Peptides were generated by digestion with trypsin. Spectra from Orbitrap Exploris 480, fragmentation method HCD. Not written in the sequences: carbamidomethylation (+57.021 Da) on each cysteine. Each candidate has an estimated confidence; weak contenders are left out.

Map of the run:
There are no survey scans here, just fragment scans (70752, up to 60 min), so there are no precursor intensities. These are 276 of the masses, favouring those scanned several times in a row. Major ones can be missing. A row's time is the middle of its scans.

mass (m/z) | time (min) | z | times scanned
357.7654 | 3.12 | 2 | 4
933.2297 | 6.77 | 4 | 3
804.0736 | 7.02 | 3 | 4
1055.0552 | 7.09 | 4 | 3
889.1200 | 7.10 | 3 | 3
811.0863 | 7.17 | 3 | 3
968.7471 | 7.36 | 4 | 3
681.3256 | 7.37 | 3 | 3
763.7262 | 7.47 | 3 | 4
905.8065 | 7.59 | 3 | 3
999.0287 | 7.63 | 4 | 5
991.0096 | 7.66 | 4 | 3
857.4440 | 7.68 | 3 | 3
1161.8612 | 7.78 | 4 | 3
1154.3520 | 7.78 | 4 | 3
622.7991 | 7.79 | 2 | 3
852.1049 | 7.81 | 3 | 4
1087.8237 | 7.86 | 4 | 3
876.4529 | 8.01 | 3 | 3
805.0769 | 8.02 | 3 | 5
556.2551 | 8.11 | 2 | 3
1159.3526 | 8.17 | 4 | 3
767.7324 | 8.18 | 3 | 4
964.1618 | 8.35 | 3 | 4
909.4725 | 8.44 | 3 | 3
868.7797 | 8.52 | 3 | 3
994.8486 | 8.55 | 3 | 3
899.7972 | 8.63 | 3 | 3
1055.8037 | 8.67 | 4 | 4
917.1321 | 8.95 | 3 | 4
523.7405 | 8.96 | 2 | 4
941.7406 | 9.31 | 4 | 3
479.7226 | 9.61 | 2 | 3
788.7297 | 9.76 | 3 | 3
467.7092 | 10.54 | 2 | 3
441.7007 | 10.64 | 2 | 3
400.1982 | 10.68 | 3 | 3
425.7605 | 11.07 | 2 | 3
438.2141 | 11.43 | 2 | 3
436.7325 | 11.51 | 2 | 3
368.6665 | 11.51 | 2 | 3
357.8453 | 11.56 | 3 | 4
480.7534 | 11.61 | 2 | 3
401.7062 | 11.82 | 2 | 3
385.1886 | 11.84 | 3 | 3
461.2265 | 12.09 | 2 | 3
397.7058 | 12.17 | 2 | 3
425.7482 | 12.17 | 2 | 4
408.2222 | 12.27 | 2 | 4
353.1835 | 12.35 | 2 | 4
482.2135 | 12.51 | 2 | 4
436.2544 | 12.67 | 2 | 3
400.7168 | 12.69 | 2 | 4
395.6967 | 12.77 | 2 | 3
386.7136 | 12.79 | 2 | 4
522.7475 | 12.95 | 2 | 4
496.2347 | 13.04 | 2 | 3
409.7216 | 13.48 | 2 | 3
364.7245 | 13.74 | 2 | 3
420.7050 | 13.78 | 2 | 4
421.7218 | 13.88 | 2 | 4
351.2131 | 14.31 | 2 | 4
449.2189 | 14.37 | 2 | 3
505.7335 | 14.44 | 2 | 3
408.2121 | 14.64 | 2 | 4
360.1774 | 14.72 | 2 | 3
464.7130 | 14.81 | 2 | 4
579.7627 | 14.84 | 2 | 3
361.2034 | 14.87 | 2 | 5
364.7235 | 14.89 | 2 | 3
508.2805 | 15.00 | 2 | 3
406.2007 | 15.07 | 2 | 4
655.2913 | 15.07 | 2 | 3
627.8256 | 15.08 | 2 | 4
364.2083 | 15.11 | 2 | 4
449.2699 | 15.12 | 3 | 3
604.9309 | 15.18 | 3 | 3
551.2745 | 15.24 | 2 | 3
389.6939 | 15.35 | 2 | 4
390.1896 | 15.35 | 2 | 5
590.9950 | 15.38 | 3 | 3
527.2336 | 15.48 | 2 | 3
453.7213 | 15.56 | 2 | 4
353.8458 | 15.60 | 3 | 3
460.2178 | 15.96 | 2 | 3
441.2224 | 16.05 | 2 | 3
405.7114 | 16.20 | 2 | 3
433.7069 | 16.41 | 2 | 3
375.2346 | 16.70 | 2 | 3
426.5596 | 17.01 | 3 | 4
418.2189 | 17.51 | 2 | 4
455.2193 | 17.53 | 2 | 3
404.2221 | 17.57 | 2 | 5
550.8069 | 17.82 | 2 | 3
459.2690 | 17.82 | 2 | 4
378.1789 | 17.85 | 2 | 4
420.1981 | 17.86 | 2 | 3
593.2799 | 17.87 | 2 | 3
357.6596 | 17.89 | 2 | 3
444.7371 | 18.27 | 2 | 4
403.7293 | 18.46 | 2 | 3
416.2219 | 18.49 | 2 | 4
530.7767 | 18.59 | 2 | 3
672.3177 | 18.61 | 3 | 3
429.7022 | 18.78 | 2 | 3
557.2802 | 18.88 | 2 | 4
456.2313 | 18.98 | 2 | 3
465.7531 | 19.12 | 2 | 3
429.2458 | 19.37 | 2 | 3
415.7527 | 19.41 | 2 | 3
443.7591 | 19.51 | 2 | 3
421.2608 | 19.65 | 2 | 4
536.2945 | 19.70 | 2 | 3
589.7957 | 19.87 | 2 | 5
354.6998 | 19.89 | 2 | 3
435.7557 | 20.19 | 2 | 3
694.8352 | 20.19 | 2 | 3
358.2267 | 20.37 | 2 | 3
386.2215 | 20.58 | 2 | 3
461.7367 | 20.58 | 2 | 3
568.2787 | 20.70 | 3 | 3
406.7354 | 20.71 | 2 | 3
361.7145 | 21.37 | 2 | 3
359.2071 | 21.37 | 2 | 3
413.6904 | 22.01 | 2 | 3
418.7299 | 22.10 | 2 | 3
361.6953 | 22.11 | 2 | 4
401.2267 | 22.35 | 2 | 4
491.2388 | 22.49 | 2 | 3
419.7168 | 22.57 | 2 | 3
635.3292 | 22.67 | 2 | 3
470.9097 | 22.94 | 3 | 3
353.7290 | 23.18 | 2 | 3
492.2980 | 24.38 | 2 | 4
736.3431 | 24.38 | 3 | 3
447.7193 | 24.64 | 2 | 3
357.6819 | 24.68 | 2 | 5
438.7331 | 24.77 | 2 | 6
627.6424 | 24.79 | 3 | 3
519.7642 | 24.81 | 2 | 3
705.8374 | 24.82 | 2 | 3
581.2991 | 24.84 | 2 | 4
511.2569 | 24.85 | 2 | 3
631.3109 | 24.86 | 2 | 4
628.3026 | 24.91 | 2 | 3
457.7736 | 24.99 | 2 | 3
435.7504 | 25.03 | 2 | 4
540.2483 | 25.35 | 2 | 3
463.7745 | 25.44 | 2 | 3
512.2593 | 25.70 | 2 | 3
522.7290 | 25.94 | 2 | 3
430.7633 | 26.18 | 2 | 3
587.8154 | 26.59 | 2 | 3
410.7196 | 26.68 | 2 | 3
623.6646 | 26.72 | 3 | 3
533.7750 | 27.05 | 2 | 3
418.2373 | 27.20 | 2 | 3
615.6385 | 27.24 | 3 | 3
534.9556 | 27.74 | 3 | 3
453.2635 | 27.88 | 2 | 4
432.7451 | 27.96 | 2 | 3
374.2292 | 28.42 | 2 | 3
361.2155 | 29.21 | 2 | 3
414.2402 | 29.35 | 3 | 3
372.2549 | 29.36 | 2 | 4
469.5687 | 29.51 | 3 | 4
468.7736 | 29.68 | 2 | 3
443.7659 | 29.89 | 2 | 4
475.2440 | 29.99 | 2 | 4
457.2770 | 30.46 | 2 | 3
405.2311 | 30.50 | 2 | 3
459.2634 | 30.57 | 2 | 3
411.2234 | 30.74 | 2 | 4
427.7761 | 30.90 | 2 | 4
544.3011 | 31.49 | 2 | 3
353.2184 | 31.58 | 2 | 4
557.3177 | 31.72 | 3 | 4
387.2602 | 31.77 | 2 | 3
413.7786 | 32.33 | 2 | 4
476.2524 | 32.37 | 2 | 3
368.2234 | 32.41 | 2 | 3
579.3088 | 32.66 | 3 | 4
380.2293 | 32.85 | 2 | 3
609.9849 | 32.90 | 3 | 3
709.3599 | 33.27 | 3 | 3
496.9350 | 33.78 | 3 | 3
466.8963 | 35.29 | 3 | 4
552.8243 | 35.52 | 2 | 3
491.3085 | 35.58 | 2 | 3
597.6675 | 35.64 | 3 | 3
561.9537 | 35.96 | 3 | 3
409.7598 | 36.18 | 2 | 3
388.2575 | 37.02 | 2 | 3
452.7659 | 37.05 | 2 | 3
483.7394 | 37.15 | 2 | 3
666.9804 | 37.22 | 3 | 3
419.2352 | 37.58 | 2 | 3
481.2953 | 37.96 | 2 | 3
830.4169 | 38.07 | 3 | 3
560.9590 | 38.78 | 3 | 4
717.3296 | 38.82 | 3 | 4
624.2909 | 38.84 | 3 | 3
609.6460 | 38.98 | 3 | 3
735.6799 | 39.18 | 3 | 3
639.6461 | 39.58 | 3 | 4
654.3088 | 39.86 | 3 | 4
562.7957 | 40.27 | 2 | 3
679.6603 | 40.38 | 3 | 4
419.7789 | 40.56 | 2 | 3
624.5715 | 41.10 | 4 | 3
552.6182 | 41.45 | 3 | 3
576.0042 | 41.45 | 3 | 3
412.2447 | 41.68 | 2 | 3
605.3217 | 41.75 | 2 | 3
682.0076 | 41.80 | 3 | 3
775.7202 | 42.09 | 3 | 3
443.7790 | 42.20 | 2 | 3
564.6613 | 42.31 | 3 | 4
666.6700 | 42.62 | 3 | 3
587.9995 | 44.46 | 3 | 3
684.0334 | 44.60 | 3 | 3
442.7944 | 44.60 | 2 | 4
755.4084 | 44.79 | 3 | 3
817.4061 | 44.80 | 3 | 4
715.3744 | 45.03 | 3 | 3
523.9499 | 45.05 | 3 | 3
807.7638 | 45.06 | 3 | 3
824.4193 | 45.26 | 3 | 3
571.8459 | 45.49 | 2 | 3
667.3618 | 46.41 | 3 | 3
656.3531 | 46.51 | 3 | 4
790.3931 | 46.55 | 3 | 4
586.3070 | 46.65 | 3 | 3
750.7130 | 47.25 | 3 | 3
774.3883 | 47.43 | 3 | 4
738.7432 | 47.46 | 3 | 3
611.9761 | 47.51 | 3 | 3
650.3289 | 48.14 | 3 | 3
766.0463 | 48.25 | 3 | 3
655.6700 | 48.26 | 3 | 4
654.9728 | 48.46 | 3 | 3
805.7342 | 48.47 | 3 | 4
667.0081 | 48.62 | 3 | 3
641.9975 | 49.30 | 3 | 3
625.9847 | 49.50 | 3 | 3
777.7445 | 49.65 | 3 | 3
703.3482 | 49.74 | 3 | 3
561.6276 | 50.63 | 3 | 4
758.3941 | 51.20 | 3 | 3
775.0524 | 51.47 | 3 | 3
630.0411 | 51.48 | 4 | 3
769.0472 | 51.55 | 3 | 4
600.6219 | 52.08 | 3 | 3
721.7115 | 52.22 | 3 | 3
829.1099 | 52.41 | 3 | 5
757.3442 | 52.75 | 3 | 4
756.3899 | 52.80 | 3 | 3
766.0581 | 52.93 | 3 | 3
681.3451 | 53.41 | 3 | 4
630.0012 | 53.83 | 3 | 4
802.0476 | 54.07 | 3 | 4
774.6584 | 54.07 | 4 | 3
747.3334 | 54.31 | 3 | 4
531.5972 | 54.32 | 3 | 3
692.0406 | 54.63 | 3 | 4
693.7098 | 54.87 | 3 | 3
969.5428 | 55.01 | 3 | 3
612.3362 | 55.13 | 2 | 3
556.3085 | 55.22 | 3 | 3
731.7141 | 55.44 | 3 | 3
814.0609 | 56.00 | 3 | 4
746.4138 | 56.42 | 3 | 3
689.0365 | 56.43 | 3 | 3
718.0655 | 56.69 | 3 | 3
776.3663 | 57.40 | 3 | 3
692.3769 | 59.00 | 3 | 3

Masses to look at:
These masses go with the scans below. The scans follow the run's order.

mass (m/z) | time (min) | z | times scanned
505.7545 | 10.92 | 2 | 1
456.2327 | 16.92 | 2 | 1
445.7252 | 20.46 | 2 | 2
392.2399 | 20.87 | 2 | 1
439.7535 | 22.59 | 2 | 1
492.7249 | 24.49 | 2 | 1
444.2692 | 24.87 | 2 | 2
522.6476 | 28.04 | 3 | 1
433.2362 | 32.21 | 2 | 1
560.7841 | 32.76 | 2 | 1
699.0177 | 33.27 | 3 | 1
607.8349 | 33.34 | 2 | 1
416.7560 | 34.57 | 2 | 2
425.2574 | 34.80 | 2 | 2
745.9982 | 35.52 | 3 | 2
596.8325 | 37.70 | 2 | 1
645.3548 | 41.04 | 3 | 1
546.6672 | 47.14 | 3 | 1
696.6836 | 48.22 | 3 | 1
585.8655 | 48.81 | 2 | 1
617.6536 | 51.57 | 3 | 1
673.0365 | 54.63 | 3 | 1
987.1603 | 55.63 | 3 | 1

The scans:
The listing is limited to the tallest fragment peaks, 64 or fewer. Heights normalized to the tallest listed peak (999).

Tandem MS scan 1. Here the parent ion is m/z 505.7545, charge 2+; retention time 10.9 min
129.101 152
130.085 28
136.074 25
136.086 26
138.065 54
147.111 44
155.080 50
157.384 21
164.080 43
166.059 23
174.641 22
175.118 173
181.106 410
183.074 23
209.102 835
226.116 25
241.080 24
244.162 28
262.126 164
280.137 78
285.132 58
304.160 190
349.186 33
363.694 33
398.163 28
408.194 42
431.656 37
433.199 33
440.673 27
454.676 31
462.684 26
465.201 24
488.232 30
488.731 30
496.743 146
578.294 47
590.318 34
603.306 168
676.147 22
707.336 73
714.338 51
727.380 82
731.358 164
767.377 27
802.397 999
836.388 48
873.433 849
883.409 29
Top candidate: HAAQGLEER, probability 0.99
Fragment assignments:
* 175.118 = y1
* 181.106 = a2
* 209.102 = b2
* 262.126 = b3-H2O
* 280.137 = b3
* 304.160 = y2
* 408.194 = b4
* 433.199 = y3
* 496.743 = precursor-H2O++
* 578.294 = b6
* 603.306 = y5
* 707.336 = b7
* 714.338 = y6-NH3
* 731.358 = y6
* 802.397 = y7
* 836.388 = b8
* 873.433 = y8

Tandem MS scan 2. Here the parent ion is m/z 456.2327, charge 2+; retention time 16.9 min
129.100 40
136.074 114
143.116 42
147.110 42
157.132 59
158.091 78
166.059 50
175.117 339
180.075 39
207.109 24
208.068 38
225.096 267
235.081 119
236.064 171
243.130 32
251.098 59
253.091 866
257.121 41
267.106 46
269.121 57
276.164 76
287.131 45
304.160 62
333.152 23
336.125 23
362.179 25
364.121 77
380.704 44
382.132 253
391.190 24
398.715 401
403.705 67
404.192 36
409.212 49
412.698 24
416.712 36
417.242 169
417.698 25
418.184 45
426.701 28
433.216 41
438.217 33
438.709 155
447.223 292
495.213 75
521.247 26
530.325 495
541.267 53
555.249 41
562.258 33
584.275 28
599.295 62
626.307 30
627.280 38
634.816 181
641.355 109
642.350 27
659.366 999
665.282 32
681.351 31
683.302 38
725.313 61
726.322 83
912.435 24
Top candidate: DHELLER, probability 0.99
Fragment assignments:
* 158.091 = y1-NH3
* 175.117 = y1
* 225.096 = a2
* 235.081 = b2-H2O
* 243.130 = EL internal
* 253.091 = b2
* 267.106 = HE internal
* 287.131 = y2-NH3
* 304.160 = y2
* 364.121 = b3-H2O
* 382.132 = b3
* 398.715 = y6++
* 417.242 = y3
* 447.223 = precursor-H2O++
* 495.213 = b4
* 530.325 = y4
* 641.355 = y5-H2O
* 659.366 = y5

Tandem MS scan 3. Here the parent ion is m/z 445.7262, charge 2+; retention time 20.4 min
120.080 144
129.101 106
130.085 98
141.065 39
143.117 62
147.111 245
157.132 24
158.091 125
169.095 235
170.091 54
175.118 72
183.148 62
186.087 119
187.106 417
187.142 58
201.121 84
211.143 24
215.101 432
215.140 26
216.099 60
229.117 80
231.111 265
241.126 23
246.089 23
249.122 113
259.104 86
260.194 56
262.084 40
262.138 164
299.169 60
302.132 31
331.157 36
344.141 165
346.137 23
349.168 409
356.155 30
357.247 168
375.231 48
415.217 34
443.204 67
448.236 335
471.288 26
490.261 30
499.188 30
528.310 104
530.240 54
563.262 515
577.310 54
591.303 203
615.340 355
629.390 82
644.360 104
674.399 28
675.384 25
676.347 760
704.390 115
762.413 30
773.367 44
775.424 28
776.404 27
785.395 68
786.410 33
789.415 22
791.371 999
Top candidate: VDIDVSDK, probability 0.99
Fragment assignments:
* 129.101 = y1-H2O
* 130.085 = y1-NH3
* 147.111 = y1
* 187.106 = a2
* 201.121 = DI-CO internal
* 215.101 = b2
* 229.117 = DI internal
* 262.138 = y2
* 302.132 = DVS internal
* 331.157 = y3-H2O
* 344.141 = DID internal
* 349.168 = y3
* 415.217 = IDVS internal
* 448.236 = y4
* 563.262 = y5
* 676.347 = y6
* 773.367 = y7-H2O
* 791.371 = y7

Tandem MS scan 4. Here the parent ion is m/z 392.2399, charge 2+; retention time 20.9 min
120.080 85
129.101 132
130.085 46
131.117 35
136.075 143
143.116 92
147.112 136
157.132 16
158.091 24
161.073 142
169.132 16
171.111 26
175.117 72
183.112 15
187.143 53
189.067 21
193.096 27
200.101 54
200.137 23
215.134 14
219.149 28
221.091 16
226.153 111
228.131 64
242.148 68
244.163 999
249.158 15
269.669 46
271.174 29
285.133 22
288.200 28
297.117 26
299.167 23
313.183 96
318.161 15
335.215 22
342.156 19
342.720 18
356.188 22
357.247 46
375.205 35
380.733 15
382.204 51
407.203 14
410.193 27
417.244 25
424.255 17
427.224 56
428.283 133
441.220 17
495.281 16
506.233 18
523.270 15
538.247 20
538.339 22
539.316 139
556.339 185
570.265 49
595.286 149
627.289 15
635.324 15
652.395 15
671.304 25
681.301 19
Top candidate: GGLQAIPK, probability 0.50 or GGLQALPK, probability 0.50
I/L variants: identical fragment masses.
Fragment assignments under the best match:
* 129.101 = y1-H2O
* 130.085 = y1-NH3
* 143.116 = GL-CO internal
* 147.112 = y1
* 171.111 = GL internal
* 200.101 = QA internal
* 200.137 = a3
* 226.153 = y2-H2O
* 228.131 = b3
* 242.148 = LQ internal
* 244.163 = y2
* 299.167 = GLQ internal
* 313.183 = LQA internal
* 335.215 = y6++
* 356.188 = b4
* 357.247 = y3
* 410.193 = b5-NH3
* 427.224 = b5
* 428.283 = y4
* 539.316 = y5-NH3
* 556.339 = y5
* 652.395 = y6-NH3

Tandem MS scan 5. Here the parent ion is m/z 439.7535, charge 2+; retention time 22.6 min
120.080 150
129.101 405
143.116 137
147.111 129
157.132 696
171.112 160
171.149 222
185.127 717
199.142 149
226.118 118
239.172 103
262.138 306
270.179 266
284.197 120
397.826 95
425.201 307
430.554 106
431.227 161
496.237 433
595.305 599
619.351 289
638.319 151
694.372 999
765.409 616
Top candidate: IAVVAYDK, probability 0.99
Fragment assignments:
* 129.101 = y1-H2O
* 143.116 = AV-CO internal
* 147.111 = y1
* 157.132 = a2
* 171.112 = AV internal
* 171.149 = VV-CO internal
* 185.127 = b2
* 199.142 = VV internal
* 262.138 = y2
* 270.179 = AVV internal
* 284.197 = b3
* 425.201 = y3
* 496.237 = y4
* 595.305 = y5
* 694.372 = y6
* 765.409 = y7

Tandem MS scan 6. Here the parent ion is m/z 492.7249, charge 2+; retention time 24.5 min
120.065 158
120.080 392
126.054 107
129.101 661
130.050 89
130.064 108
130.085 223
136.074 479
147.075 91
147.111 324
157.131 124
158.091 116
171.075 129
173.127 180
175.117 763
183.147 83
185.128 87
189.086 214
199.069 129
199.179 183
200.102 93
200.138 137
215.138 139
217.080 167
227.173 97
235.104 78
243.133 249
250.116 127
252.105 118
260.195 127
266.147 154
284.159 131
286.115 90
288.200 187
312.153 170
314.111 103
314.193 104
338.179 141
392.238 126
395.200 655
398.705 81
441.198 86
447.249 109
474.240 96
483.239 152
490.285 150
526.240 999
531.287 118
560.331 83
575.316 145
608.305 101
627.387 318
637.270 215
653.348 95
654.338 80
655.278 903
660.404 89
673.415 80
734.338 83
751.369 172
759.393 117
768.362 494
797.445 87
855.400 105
Top candidate: ESLEMGYR, probability 0.99
Fragment assignments:
* 136.074 = Imm-Y
* 158.091 = y1-NH3
* 175.117 = y1
* 189.086 = a2
* 199.069 = b2-H2O
* 215.138 = LE-CO internal
* 217.080 = b2
* 243.133 = LE internal
* 312.153 = b3-H2O
* 338.179 = y2
* 395.200 = y3
* 441.198 = b4-H2O
* 526.240 = y4
* 637.270 = y5-H2O
* 655.278 = y5
* 768.362 = y6
* 855.400 = y7

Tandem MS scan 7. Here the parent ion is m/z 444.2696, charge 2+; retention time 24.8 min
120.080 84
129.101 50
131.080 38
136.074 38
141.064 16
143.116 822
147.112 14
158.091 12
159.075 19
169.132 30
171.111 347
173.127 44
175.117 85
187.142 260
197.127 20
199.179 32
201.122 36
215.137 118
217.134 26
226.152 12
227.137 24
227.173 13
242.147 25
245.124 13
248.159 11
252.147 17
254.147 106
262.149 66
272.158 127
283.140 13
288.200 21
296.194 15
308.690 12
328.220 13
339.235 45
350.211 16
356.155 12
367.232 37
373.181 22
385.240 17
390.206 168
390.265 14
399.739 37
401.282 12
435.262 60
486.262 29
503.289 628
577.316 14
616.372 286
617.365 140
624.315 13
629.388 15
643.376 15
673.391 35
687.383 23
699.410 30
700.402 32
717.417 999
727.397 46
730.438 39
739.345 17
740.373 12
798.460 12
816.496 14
Top candidate: AVTLLQSR, probability 0.99
Fragment assignments:
* 143.116 = a2
* 158.091 = y1-NH3
* 171.111 = b2
* 173.127 = VT-CO internal
* 175.117 = y1
* 187.142 = TL-CO internal
* 197.127 = TL-H2O internal
* 199.179 = LL-CO internal
* 201.122 = VT internal
* 215.137 = TL internal
* 227.173 = LL internal
* 242.147 = LQ internal
* 245.124 = y2-NH3
* 252.147 = y4++
* 254.147 = b3-H2O
* 262.149 = y2
* 272.158 = b3
* 308.690 = y5++
* 328.220 = TLL internal
* 350.211 = y6-H2O++
* 367.232 = b4-H2O
* 373.181 = y3-NH3
* 385.240 = b4
* 390.206 = y3
* 399.739 = y7-H2O++
* 435.262 = precursor-H2O++
* 486.262 = y4-NH3
* 503.289 = y4
* 616.372 = y5
* 699.410 = y6-H2O
* 717.417 = y6

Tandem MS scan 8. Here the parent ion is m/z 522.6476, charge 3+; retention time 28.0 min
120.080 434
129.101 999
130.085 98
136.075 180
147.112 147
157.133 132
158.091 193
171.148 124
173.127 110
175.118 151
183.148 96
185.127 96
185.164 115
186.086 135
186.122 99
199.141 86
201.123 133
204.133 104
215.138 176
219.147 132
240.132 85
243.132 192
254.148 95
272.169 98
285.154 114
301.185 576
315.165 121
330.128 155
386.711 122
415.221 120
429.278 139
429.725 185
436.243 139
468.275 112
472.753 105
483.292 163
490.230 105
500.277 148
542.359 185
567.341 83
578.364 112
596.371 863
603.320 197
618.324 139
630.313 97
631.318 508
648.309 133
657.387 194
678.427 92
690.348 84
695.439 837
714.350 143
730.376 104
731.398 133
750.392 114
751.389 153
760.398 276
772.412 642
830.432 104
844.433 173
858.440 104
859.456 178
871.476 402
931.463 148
Top candidate: KPVGTLVVDDLKPGK, probability 0.99
Fragment assignments:
* 129.101 = y1-H2O
* 130.085 = y1-NH3
* 147.112 = y1
* 186.122 = y2-H2O
* 204.133 = y2
* 254.148 = PVG internal
* 301.185 = y3
* 330.128 = VDD internal
* 386.711 = y7++
* 429.278 = y4
* 436.243 = y8++
* 468.275 = PVGTL internal
* 483.292 = b5
* 542.359 = y5
* 567.341 = PVGTLV internal
* 578.364 = b6-H2O
* 596.371 = b6
* 657.387 = y6
* 695.439 = b7
* 772.412 = y7
* 871.476 = y8
Looks chimeric with: LSNVMEVPR, 2+, precursor 522.78. Ions: y1 175.118, b2 201.123, y2 272.169, b3 315.165, y4 500.277, y5 631.318, y8 931.463

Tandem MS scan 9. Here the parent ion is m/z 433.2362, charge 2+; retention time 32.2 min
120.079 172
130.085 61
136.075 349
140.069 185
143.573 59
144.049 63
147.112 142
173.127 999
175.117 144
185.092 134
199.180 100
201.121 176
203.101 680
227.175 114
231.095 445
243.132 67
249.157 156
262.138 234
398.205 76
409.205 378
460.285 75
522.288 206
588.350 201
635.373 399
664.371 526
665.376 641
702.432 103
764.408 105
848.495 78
Top candidate: TELLFDK, probability 0.50 or TEILFDK, probability 0.50
I/L variants: identical fragment masses.
Fragment assignments under the best match:
* 120.079 = Imm-F
* 130.085 = y1-NH3
* 147.112 = y1
* 203.101 = a2
* 231.095 = b2
* 262.138 = y2
* 409.205 = y3
* 522.288 = y4
* 635.373 = y5
* 764.408 = y6

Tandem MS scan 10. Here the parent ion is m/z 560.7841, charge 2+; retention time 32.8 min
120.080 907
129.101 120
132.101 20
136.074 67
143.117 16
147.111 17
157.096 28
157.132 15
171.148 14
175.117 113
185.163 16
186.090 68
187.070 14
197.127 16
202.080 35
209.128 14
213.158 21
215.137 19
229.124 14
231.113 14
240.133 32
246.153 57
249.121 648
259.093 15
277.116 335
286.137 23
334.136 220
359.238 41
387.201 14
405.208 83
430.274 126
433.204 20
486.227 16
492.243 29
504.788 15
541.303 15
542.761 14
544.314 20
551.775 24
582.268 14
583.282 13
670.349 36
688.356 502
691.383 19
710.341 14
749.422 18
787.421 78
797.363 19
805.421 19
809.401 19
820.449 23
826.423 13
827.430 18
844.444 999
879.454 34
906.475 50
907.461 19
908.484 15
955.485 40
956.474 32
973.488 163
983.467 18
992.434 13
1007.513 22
Top candidate: FEGVEEALAR, probability 0.99
Fragment assignments:
* 120.080 = Imm-F
* 129.101 = GV-CO internal
* 157.096 = GV internal
* 175.117 = y1
* 187.070 = EG internal
* 246.153 = y2
* 249.121 = a2
* 259.093 = EE internal
* 277.116 = b2
* 286.137 = EGV internal
* 334.136 = b3
* 359.238 = y3
* 405.208 = a4
* 430.274 = y4
* 433.204 = b4
* 541.303 = y5-H2O
* 551.775 = precursor-H2O++
* 670.349 = y6-H2O
* 688.356 = y6
* 787.421 = y7
* 844.444 = y8
* 973.488 = y9

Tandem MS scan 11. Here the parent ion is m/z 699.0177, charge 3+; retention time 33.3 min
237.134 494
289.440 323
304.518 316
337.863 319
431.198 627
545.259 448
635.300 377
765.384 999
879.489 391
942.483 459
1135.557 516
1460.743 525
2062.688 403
Top candidate: HVFNHPEVEQLELQGYR, probability 0.90
Fragment assignments:
* 237.134 = b2
* 431.198 = b7++
* 545.259 = b9++
* 635.300 = b5
* 765.384 = y6
* 1135.557 = y9
* 1460.743 = y12

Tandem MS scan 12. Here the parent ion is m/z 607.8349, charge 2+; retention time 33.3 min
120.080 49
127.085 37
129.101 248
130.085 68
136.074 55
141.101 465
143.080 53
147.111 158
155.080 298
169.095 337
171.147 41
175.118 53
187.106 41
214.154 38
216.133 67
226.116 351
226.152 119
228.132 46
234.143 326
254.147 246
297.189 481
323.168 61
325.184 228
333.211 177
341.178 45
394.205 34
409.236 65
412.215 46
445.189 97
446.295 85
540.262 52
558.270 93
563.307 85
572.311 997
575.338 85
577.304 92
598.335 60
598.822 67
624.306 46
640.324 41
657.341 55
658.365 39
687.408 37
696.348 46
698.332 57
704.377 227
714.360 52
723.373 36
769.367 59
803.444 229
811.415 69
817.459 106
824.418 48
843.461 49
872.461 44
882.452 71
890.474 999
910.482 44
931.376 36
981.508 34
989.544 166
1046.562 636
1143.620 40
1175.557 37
Top candidate: APGVSVEEIVSK, probability 0.99
Fragment assignments:
* 127.085 = PG-CO internal
* 129.101 = y1-H2O
* 130.085 = y1-NH3
* 141.101 = a2
* 147.111 = y1
* 155.080 = PG internal
* 169.095 = b2
* 187.106 = VS internal
* 216.133 = y2-H2O
* 226.116 = b3
* 234.143 = y2
* 254.147 = PGV internal
* 297.189 = a4
* 325.184 = b4
* 333.211 = y3
* 341.178 = PGVS internal
* 394.205 = b5-H2O
* 412.215 = b5
* 445.189 = SVEE internal
* 446.295 = y4
* 563.307 = y11-H2O++
* 572.311 = y11++
* 575.338 = y5
* 598.822 = precursor-H2O++
* 640.324 = b7
* 704.377 = y6
* 769.367 = b8
* 803.444 = y7
* 872.461 = y8-H2O
* 882.452 = b9
* 890.474 = y8
* 981.508 = b10
* 989.544 = y9
* 1046.562 = y10
* 1143.620 = y11

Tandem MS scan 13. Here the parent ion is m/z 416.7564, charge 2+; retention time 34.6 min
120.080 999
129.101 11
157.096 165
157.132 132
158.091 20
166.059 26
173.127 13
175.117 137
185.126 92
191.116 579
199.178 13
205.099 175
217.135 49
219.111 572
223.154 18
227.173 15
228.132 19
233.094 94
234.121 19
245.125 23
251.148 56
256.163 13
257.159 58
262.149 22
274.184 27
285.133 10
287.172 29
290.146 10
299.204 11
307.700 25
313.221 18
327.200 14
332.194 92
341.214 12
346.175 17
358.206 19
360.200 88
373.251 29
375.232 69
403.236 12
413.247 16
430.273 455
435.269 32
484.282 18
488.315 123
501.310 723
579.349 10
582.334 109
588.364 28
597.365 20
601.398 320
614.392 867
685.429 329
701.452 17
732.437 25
Top candidate: FALAGVVR, probability 0.99
Fragment assignments:
* 120.080 = Imm-F
* 129.101 = GV-CO internal
* 157.096 = GV internal
* 157.132 = AL-CO internal
* 158.091 = y1-NH3
* 175.117 = y1
* 185.126 = AL internal
* 191.116 = a2
* 219.111 = b2
* 228.132 = AGV internal
* 256.163 = ALA internal
* 257.159 = y2-NH3
* 274.184 = y2
* 307.700 = y6++
* 327.200 = AGVV internal
* 332.194 = b3
* 341.214 = LAGV internal
* 373.251 = y3
* 413.247 = y4-NH3
* 430.273 = y4
* 484.282 = y5-NH3
* 501.310 = y5
* 597.365 = y6-NH3
* 614.392 = y6
* 685.429 = y7

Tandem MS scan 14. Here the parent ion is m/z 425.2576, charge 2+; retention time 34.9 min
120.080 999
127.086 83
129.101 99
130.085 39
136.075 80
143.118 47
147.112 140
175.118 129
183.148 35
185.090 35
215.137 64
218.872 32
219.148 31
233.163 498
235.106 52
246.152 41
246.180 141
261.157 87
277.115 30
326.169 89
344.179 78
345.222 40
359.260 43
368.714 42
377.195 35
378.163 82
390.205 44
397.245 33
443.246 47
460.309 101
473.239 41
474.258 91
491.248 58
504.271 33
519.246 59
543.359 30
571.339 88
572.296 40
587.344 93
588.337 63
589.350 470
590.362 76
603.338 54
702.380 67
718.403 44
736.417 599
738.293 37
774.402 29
Top candidate: LFETLVK, probability 0.99
Fragment assignments:
* 120.080 = Imm-F
* 129.101 = y1-H2O
* 130.085 = y1-NH3
* 147.112 = y1
* 215.137 = TL internal
* 233.163 = a2
* 246.180 = y2
* 261.157 = b2
* 277.115 = FE internal
* 326.169 = ETL-H2O internal
* 344.179 = ETL internal
* 359.260 = y3
* 368.714 = y6++
* 378.163 = FET internal
* 390.205 = b3
* 443.246 = ETLV internal
* 460.309 = y4
* 473.239 = b4-H2O
* 491.248 = b4
* 571.339 = y5-H2O
* 589.350 = y5
* 718.403 = y6-H2O
* 736.417 = y6

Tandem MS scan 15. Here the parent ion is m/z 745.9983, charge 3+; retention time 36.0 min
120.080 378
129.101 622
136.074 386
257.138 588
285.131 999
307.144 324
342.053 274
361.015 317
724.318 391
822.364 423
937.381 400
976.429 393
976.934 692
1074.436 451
Top candidate: HFSISGCPLYHN(+0.98)LSADECK, probability 0.85
Fragment assignments:
* 120.080 = Imm-F
* 129.101 = y1-H2O
* 136.074 = Imm-Y
* 257.138 = a2
* 285.131 = b2
* 307.144 = y2
* 724.318 = y12++
* 822.364 = y7
* 937.381 = y8
* 976.429 = y17++
* 976.934 = y17++ 13C
* 1074.436 = y9

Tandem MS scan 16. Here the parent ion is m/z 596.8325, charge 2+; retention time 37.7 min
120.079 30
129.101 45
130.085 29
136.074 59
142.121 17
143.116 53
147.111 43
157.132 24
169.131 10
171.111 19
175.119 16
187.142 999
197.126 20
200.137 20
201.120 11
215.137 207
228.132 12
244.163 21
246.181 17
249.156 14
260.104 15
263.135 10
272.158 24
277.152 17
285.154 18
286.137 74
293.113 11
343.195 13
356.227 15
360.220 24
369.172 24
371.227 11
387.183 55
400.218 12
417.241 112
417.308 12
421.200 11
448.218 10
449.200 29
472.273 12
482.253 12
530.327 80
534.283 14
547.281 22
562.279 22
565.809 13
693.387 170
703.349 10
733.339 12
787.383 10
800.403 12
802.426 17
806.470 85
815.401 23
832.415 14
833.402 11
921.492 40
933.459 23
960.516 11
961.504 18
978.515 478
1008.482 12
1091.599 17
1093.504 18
Top candidate: TLGDIYLGNVK, probability 0.99
Fragment assignments:
* 129.101 = y1-H2O
* 130.085 = y1-NH3
* 136.074 = Imm-Y
* 143.116 = LG-CO internal
* 147.111 = y1
* 171.111 = LG internal
* 187.142 = a2
* 197.126 = b2-H2O
* 215.137 = b2
* 244.163 = a3
* 246.181 = y2
* 249.156 = IY-CO internal
* 272.158 = b3
* 277.152 = IY internal
* 285.154 = LGN internal
* 286.137 = LGD internal
* 343.195 = y3-NH3
* 360.220 = y3
* 369.172 = b4-H2O
* 387.183 = b4
* 400.218 = y4-NH3
* 417.241 = y4
* 449.200 = GDIY internal
* 482.253 = b5-H2O
* 530.327 = y5
* 693.387 = y6
* 806.470 = y7
* 921.492 = y8
* 978.515 = y9
* 1091.599 = y10

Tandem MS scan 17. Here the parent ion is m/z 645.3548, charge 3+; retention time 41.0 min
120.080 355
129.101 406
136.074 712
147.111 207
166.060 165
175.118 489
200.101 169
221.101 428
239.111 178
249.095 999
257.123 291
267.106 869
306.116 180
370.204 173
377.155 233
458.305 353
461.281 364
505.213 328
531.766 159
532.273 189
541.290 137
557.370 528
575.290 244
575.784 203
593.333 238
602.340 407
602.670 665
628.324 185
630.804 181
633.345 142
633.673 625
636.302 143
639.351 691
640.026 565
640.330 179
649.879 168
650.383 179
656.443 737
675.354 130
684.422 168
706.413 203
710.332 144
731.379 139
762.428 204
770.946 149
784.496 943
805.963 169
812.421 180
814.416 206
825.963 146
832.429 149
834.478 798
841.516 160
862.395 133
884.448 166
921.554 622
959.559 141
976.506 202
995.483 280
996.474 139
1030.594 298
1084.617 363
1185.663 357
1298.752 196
Top candidate: EHGAQILTYHQVVGLLR, probability 0.90
Fragment assignments:
* 136.074 = Imm-Y
* 175.118 = y1
* 200.101 = AQ internal
* 239.111 = a2
* 249.095 = b2-H2O
* 257.123 = GAQ internal
* 267.106 = b2
* 306.116 = b3-H2O
* 370.204 = GAQI internal
* 377.155 = b4-H2O
* 458.305 = y4
* 461.281 = y8++
* 505.213 = b5-H2O
* 557.370 = y5
* 575.784 = b10++
* 593.333 = y10++
* 602.340 = y16+++
* 602.670 = y16+++ 13C
* 630.804 = b11-H2O++
* 636.302 = b6
* 639.351 = precursor-H2O+++
* 649.879 = y11++
* 650.383 = y11++ 13C
* 656.443 = y6
* 706.413 = y12++
* 731.379 = b7-H2O
* 784.496 = y7
* 805.963 = y14++
* 825.963 = y15-NH3++
* 832.429 = b8-H2O
* 834.478 = y15++
* 921.554 = y8
* 995.483 = b9-H2O
* 996.474 = b9-NH3
* 1084.617 = y9
* 1185.663 = y10
* 1298.752 = y11

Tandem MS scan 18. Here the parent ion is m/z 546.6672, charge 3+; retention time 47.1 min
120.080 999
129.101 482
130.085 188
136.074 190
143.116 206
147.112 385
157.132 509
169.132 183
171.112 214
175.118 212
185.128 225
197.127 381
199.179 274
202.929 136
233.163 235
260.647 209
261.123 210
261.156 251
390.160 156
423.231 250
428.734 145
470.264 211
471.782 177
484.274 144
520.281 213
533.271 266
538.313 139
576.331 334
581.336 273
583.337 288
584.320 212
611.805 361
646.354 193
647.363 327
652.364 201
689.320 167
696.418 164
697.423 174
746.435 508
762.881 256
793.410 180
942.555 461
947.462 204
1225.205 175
Top candidate: LLGAEVIPVVAGTGTLK, probability 0.90
Fragment assignments:
* 129.101 = y1-H2O
* 130.085 = y1-NH3
* 147.112 = y1
* 199.179 = a2
* 471.782 = y10++
* 484.274 = b5
* 576.331 = y6
* 583.337 = b6
* 647.363 = y7
* 696.418 = b7
* 746.435 = y8
* 942.555 = y10

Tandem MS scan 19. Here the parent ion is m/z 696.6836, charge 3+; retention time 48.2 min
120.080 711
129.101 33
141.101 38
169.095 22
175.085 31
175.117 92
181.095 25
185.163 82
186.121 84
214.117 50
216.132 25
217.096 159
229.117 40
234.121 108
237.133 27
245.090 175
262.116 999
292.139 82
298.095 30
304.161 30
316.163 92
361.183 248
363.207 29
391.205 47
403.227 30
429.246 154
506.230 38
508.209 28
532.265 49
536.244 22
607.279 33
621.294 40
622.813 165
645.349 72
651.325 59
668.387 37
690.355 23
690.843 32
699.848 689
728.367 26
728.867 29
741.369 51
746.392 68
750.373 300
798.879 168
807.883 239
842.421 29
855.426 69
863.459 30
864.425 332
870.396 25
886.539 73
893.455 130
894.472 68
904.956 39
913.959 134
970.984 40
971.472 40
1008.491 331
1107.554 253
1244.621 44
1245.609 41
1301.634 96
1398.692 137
Top candidate: FNVIDTPGHVDFTIEVER, probability 0.99
Fragment assignments:
* 120.080 = Imm-F
* 175.117 = y1
* 186.121 = NV-CO internal
* 214.117 = NV internal
* 229.117 = ID internal
* 234.121 = a2
* 237.133 = HV internal
* 245.090 = b2-NH3
* 262.116 = b2
* 292.139 = PGH internal
* 304.161 = y2
* 361.183 = b3
* 391.205 = PGHV internal
* 403.227 = y3
* 506.230 = PGHVD internal
* 532.265 = y4
* 622.813 = y10++
* 645.349 = y5
* 651.325 = y11++
* 690.843 = y12-H2O++
* 699.848 = y12++
* 741.369 = y13-H2O++
* 746.392 = y6
* 750.373 = y13++
* 798.879 = y14-H2O++
* 807.883 = y14++
* 855.426 = y15-H2O++
* 864.425 = y15++
* 893.455 = y7
* 904.956 = y16-H2O++
* 913.959 = y16++
* 970.984 = y17++
* 1008.491 = y8
* 1107.554 = y9
* 1244.621 = y10
* 1301.634 = y11
* 1398.692 = y12

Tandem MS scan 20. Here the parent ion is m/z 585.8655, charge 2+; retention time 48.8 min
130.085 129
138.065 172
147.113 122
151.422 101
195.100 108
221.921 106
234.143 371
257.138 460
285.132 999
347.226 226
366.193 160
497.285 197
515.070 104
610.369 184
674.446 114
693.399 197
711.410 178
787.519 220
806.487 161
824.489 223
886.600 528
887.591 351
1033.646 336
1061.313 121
Top candidate: HFVLLTLLSK, probability 0.99
Fragment assignments:
* 130.085 = y1-NH3
* 147.113 = y1
* 234.143 = y2
* 257.138 = a2
* 285.132 = b2
* 347.226 = y3
* 366.193 = b3-H2O
* 497.285 = b4
* 610.369 = b5
* 674.446 = y6
* 693.399 = b6-H2O
* 711.410 = b6
* 787.519 = y7
* 806.487 = b7-H2O
* 824.489 = b7
* 886.600 = y8
* 1033.646 = y9

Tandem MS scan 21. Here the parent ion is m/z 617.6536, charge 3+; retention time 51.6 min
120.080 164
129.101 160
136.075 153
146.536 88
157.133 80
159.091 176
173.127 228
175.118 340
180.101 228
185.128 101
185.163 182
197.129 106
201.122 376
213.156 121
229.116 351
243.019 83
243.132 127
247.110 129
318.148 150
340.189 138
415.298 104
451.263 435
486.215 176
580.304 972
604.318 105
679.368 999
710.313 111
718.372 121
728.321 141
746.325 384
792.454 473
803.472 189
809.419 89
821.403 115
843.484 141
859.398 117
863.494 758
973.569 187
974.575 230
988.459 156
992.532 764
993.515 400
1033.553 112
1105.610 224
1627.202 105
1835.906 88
Top candidate: IDSTSNQLEALVEIYR, probability 0.99
Fragment assignments:
* 136.075 = Imm-Y
* 157.133 = AL-CO internal
* 175.118 = y1
* 185.128 = AL internal
* 185.163 = LV-CO internal
* 201.122 = a2
* 213.156 = LV internal
* 229.116 = b2
* 243.132 = LE internal
* 340.189 = y5++
* 451.263 = y3
* 486.215 = b5-H2O
* 580.304 = y4
* 679.368 = y5
* 728.321 = b7-H2O
* 746.325 = b7
* 792.454 = y6
* 859.398 = b8
* 863.494 = y7
* 988.459 = b9
* 992.532 = y8
* 1105.610 = y9

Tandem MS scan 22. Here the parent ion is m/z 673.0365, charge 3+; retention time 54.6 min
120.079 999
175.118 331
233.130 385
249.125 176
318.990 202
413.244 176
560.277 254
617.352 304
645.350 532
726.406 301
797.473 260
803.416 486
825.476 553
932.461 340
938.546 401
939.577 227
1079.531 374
Top candidate: VLREDIVIFEGELESLR, probability 0.90
Fragment assignments:
* 120.079 = Imm-F
* 175.118 = y1
* 413.244 = b7++
* 617.352 = y5
* 726.406 = b6
* 803.416 = y7
* 825.476 = b7
* 932.461 = y8
* 938.546 = b8
* 1079.531 = y9

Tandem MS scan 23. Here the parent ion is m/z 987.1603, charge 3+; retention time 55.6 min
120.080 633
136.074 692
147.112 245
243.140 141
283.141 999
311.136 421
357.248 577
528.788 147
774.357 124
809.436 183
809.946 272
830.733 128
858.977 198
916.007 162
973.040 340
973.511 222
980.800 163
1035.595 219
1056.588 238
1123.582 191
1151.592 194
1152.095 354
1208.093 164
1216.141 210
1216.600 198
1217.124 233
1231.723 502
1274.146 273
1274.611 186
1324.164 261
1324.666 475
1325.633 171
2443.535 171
Top candidate: FYTDEGN(+0.98)WDLVGNNTPVFFIRDPLK via the M+1 peak, probability 0.65 or FYTDEGNWDLVGNNTPVFFIRDPLK via the M+2 peak, probability 0.10 or FYTDEGNWDLVGN(+0.98)NTPVFFIRDPLK via the M+1 peak, probability 0.10 or FYTDEGNWDLVGNN(+0.98)TPVFFIRDPLK via the M+1 peak, probability 0.05
Deamidation and a 13C precursor both add about 1 Da.
Fragment assignments under the best match:
* 120.080 = Imm-F
* 136.074 = Imm-Y
* 147.112 = y1
* 283.141 = a2
* 311.136 = b2
* 357.248 = y3
* 809.436 = y14++
* 858.977 = y15++
* 973.040 = y17++
* 980.800 = precursor-H2O+++
* 1035.595 = y8
* 1123.582 = y19++
* 1152.095 = y20++
* 1208.093 = y21-NH3++
* 1216.600 = y21++
* 1231.723 = y10
* 1274.146 = y22++
* 1324.666 = y23++

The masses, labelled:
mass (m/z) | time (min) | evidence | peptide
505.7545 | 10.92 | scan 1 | HAAQGLEER
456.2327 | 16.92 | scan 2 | DHELLER
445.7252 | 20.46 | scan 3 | VDIDVSDK
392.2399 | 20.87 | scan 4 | GGLQAIPK (I or L uncertain)
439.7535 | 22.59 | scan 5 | IAVVAYDK
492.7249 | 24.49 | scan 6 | ESLEMGYR
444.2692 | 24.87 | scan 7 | AVTLLQSR
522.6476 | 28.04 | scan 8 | KPVGTLVVDDLKPGK
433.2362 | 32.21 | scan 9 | TELLFDK (I or L uncertain)
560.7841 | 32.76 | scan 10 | FEGVEEALAR
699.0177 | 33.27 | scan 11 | HVFNHPEVEQLELQGYR
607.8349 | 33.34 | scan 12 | APGVSVEEIVSK
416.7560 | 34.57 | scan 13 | FALAGVVR
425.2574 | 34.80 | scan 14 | LFETLVK
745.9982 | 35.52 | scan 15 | HFSISGCPLYHN(+0.98)LSADECK
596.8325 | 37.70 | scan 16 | TLGDIYLGNVK
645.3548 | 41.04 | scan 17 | EHGAQILTYHQVVGLLR
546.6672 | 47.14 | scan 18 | LLGAEVIPVVAGTGTLK
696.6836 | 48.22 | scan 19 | FNVIDTPGHVDFTIEVER
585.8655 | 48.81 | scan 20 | HFVLLTLLSK
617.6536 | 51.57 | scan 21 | IDSTSNQLEALVEIYR
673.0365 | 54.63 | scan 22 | VLREDIVIFEGELESLR
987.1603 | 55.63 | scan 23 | FYTDEGN(+0.98)WDLVGNNTPVFFIRDPLK via the M+1 peak (uncertain)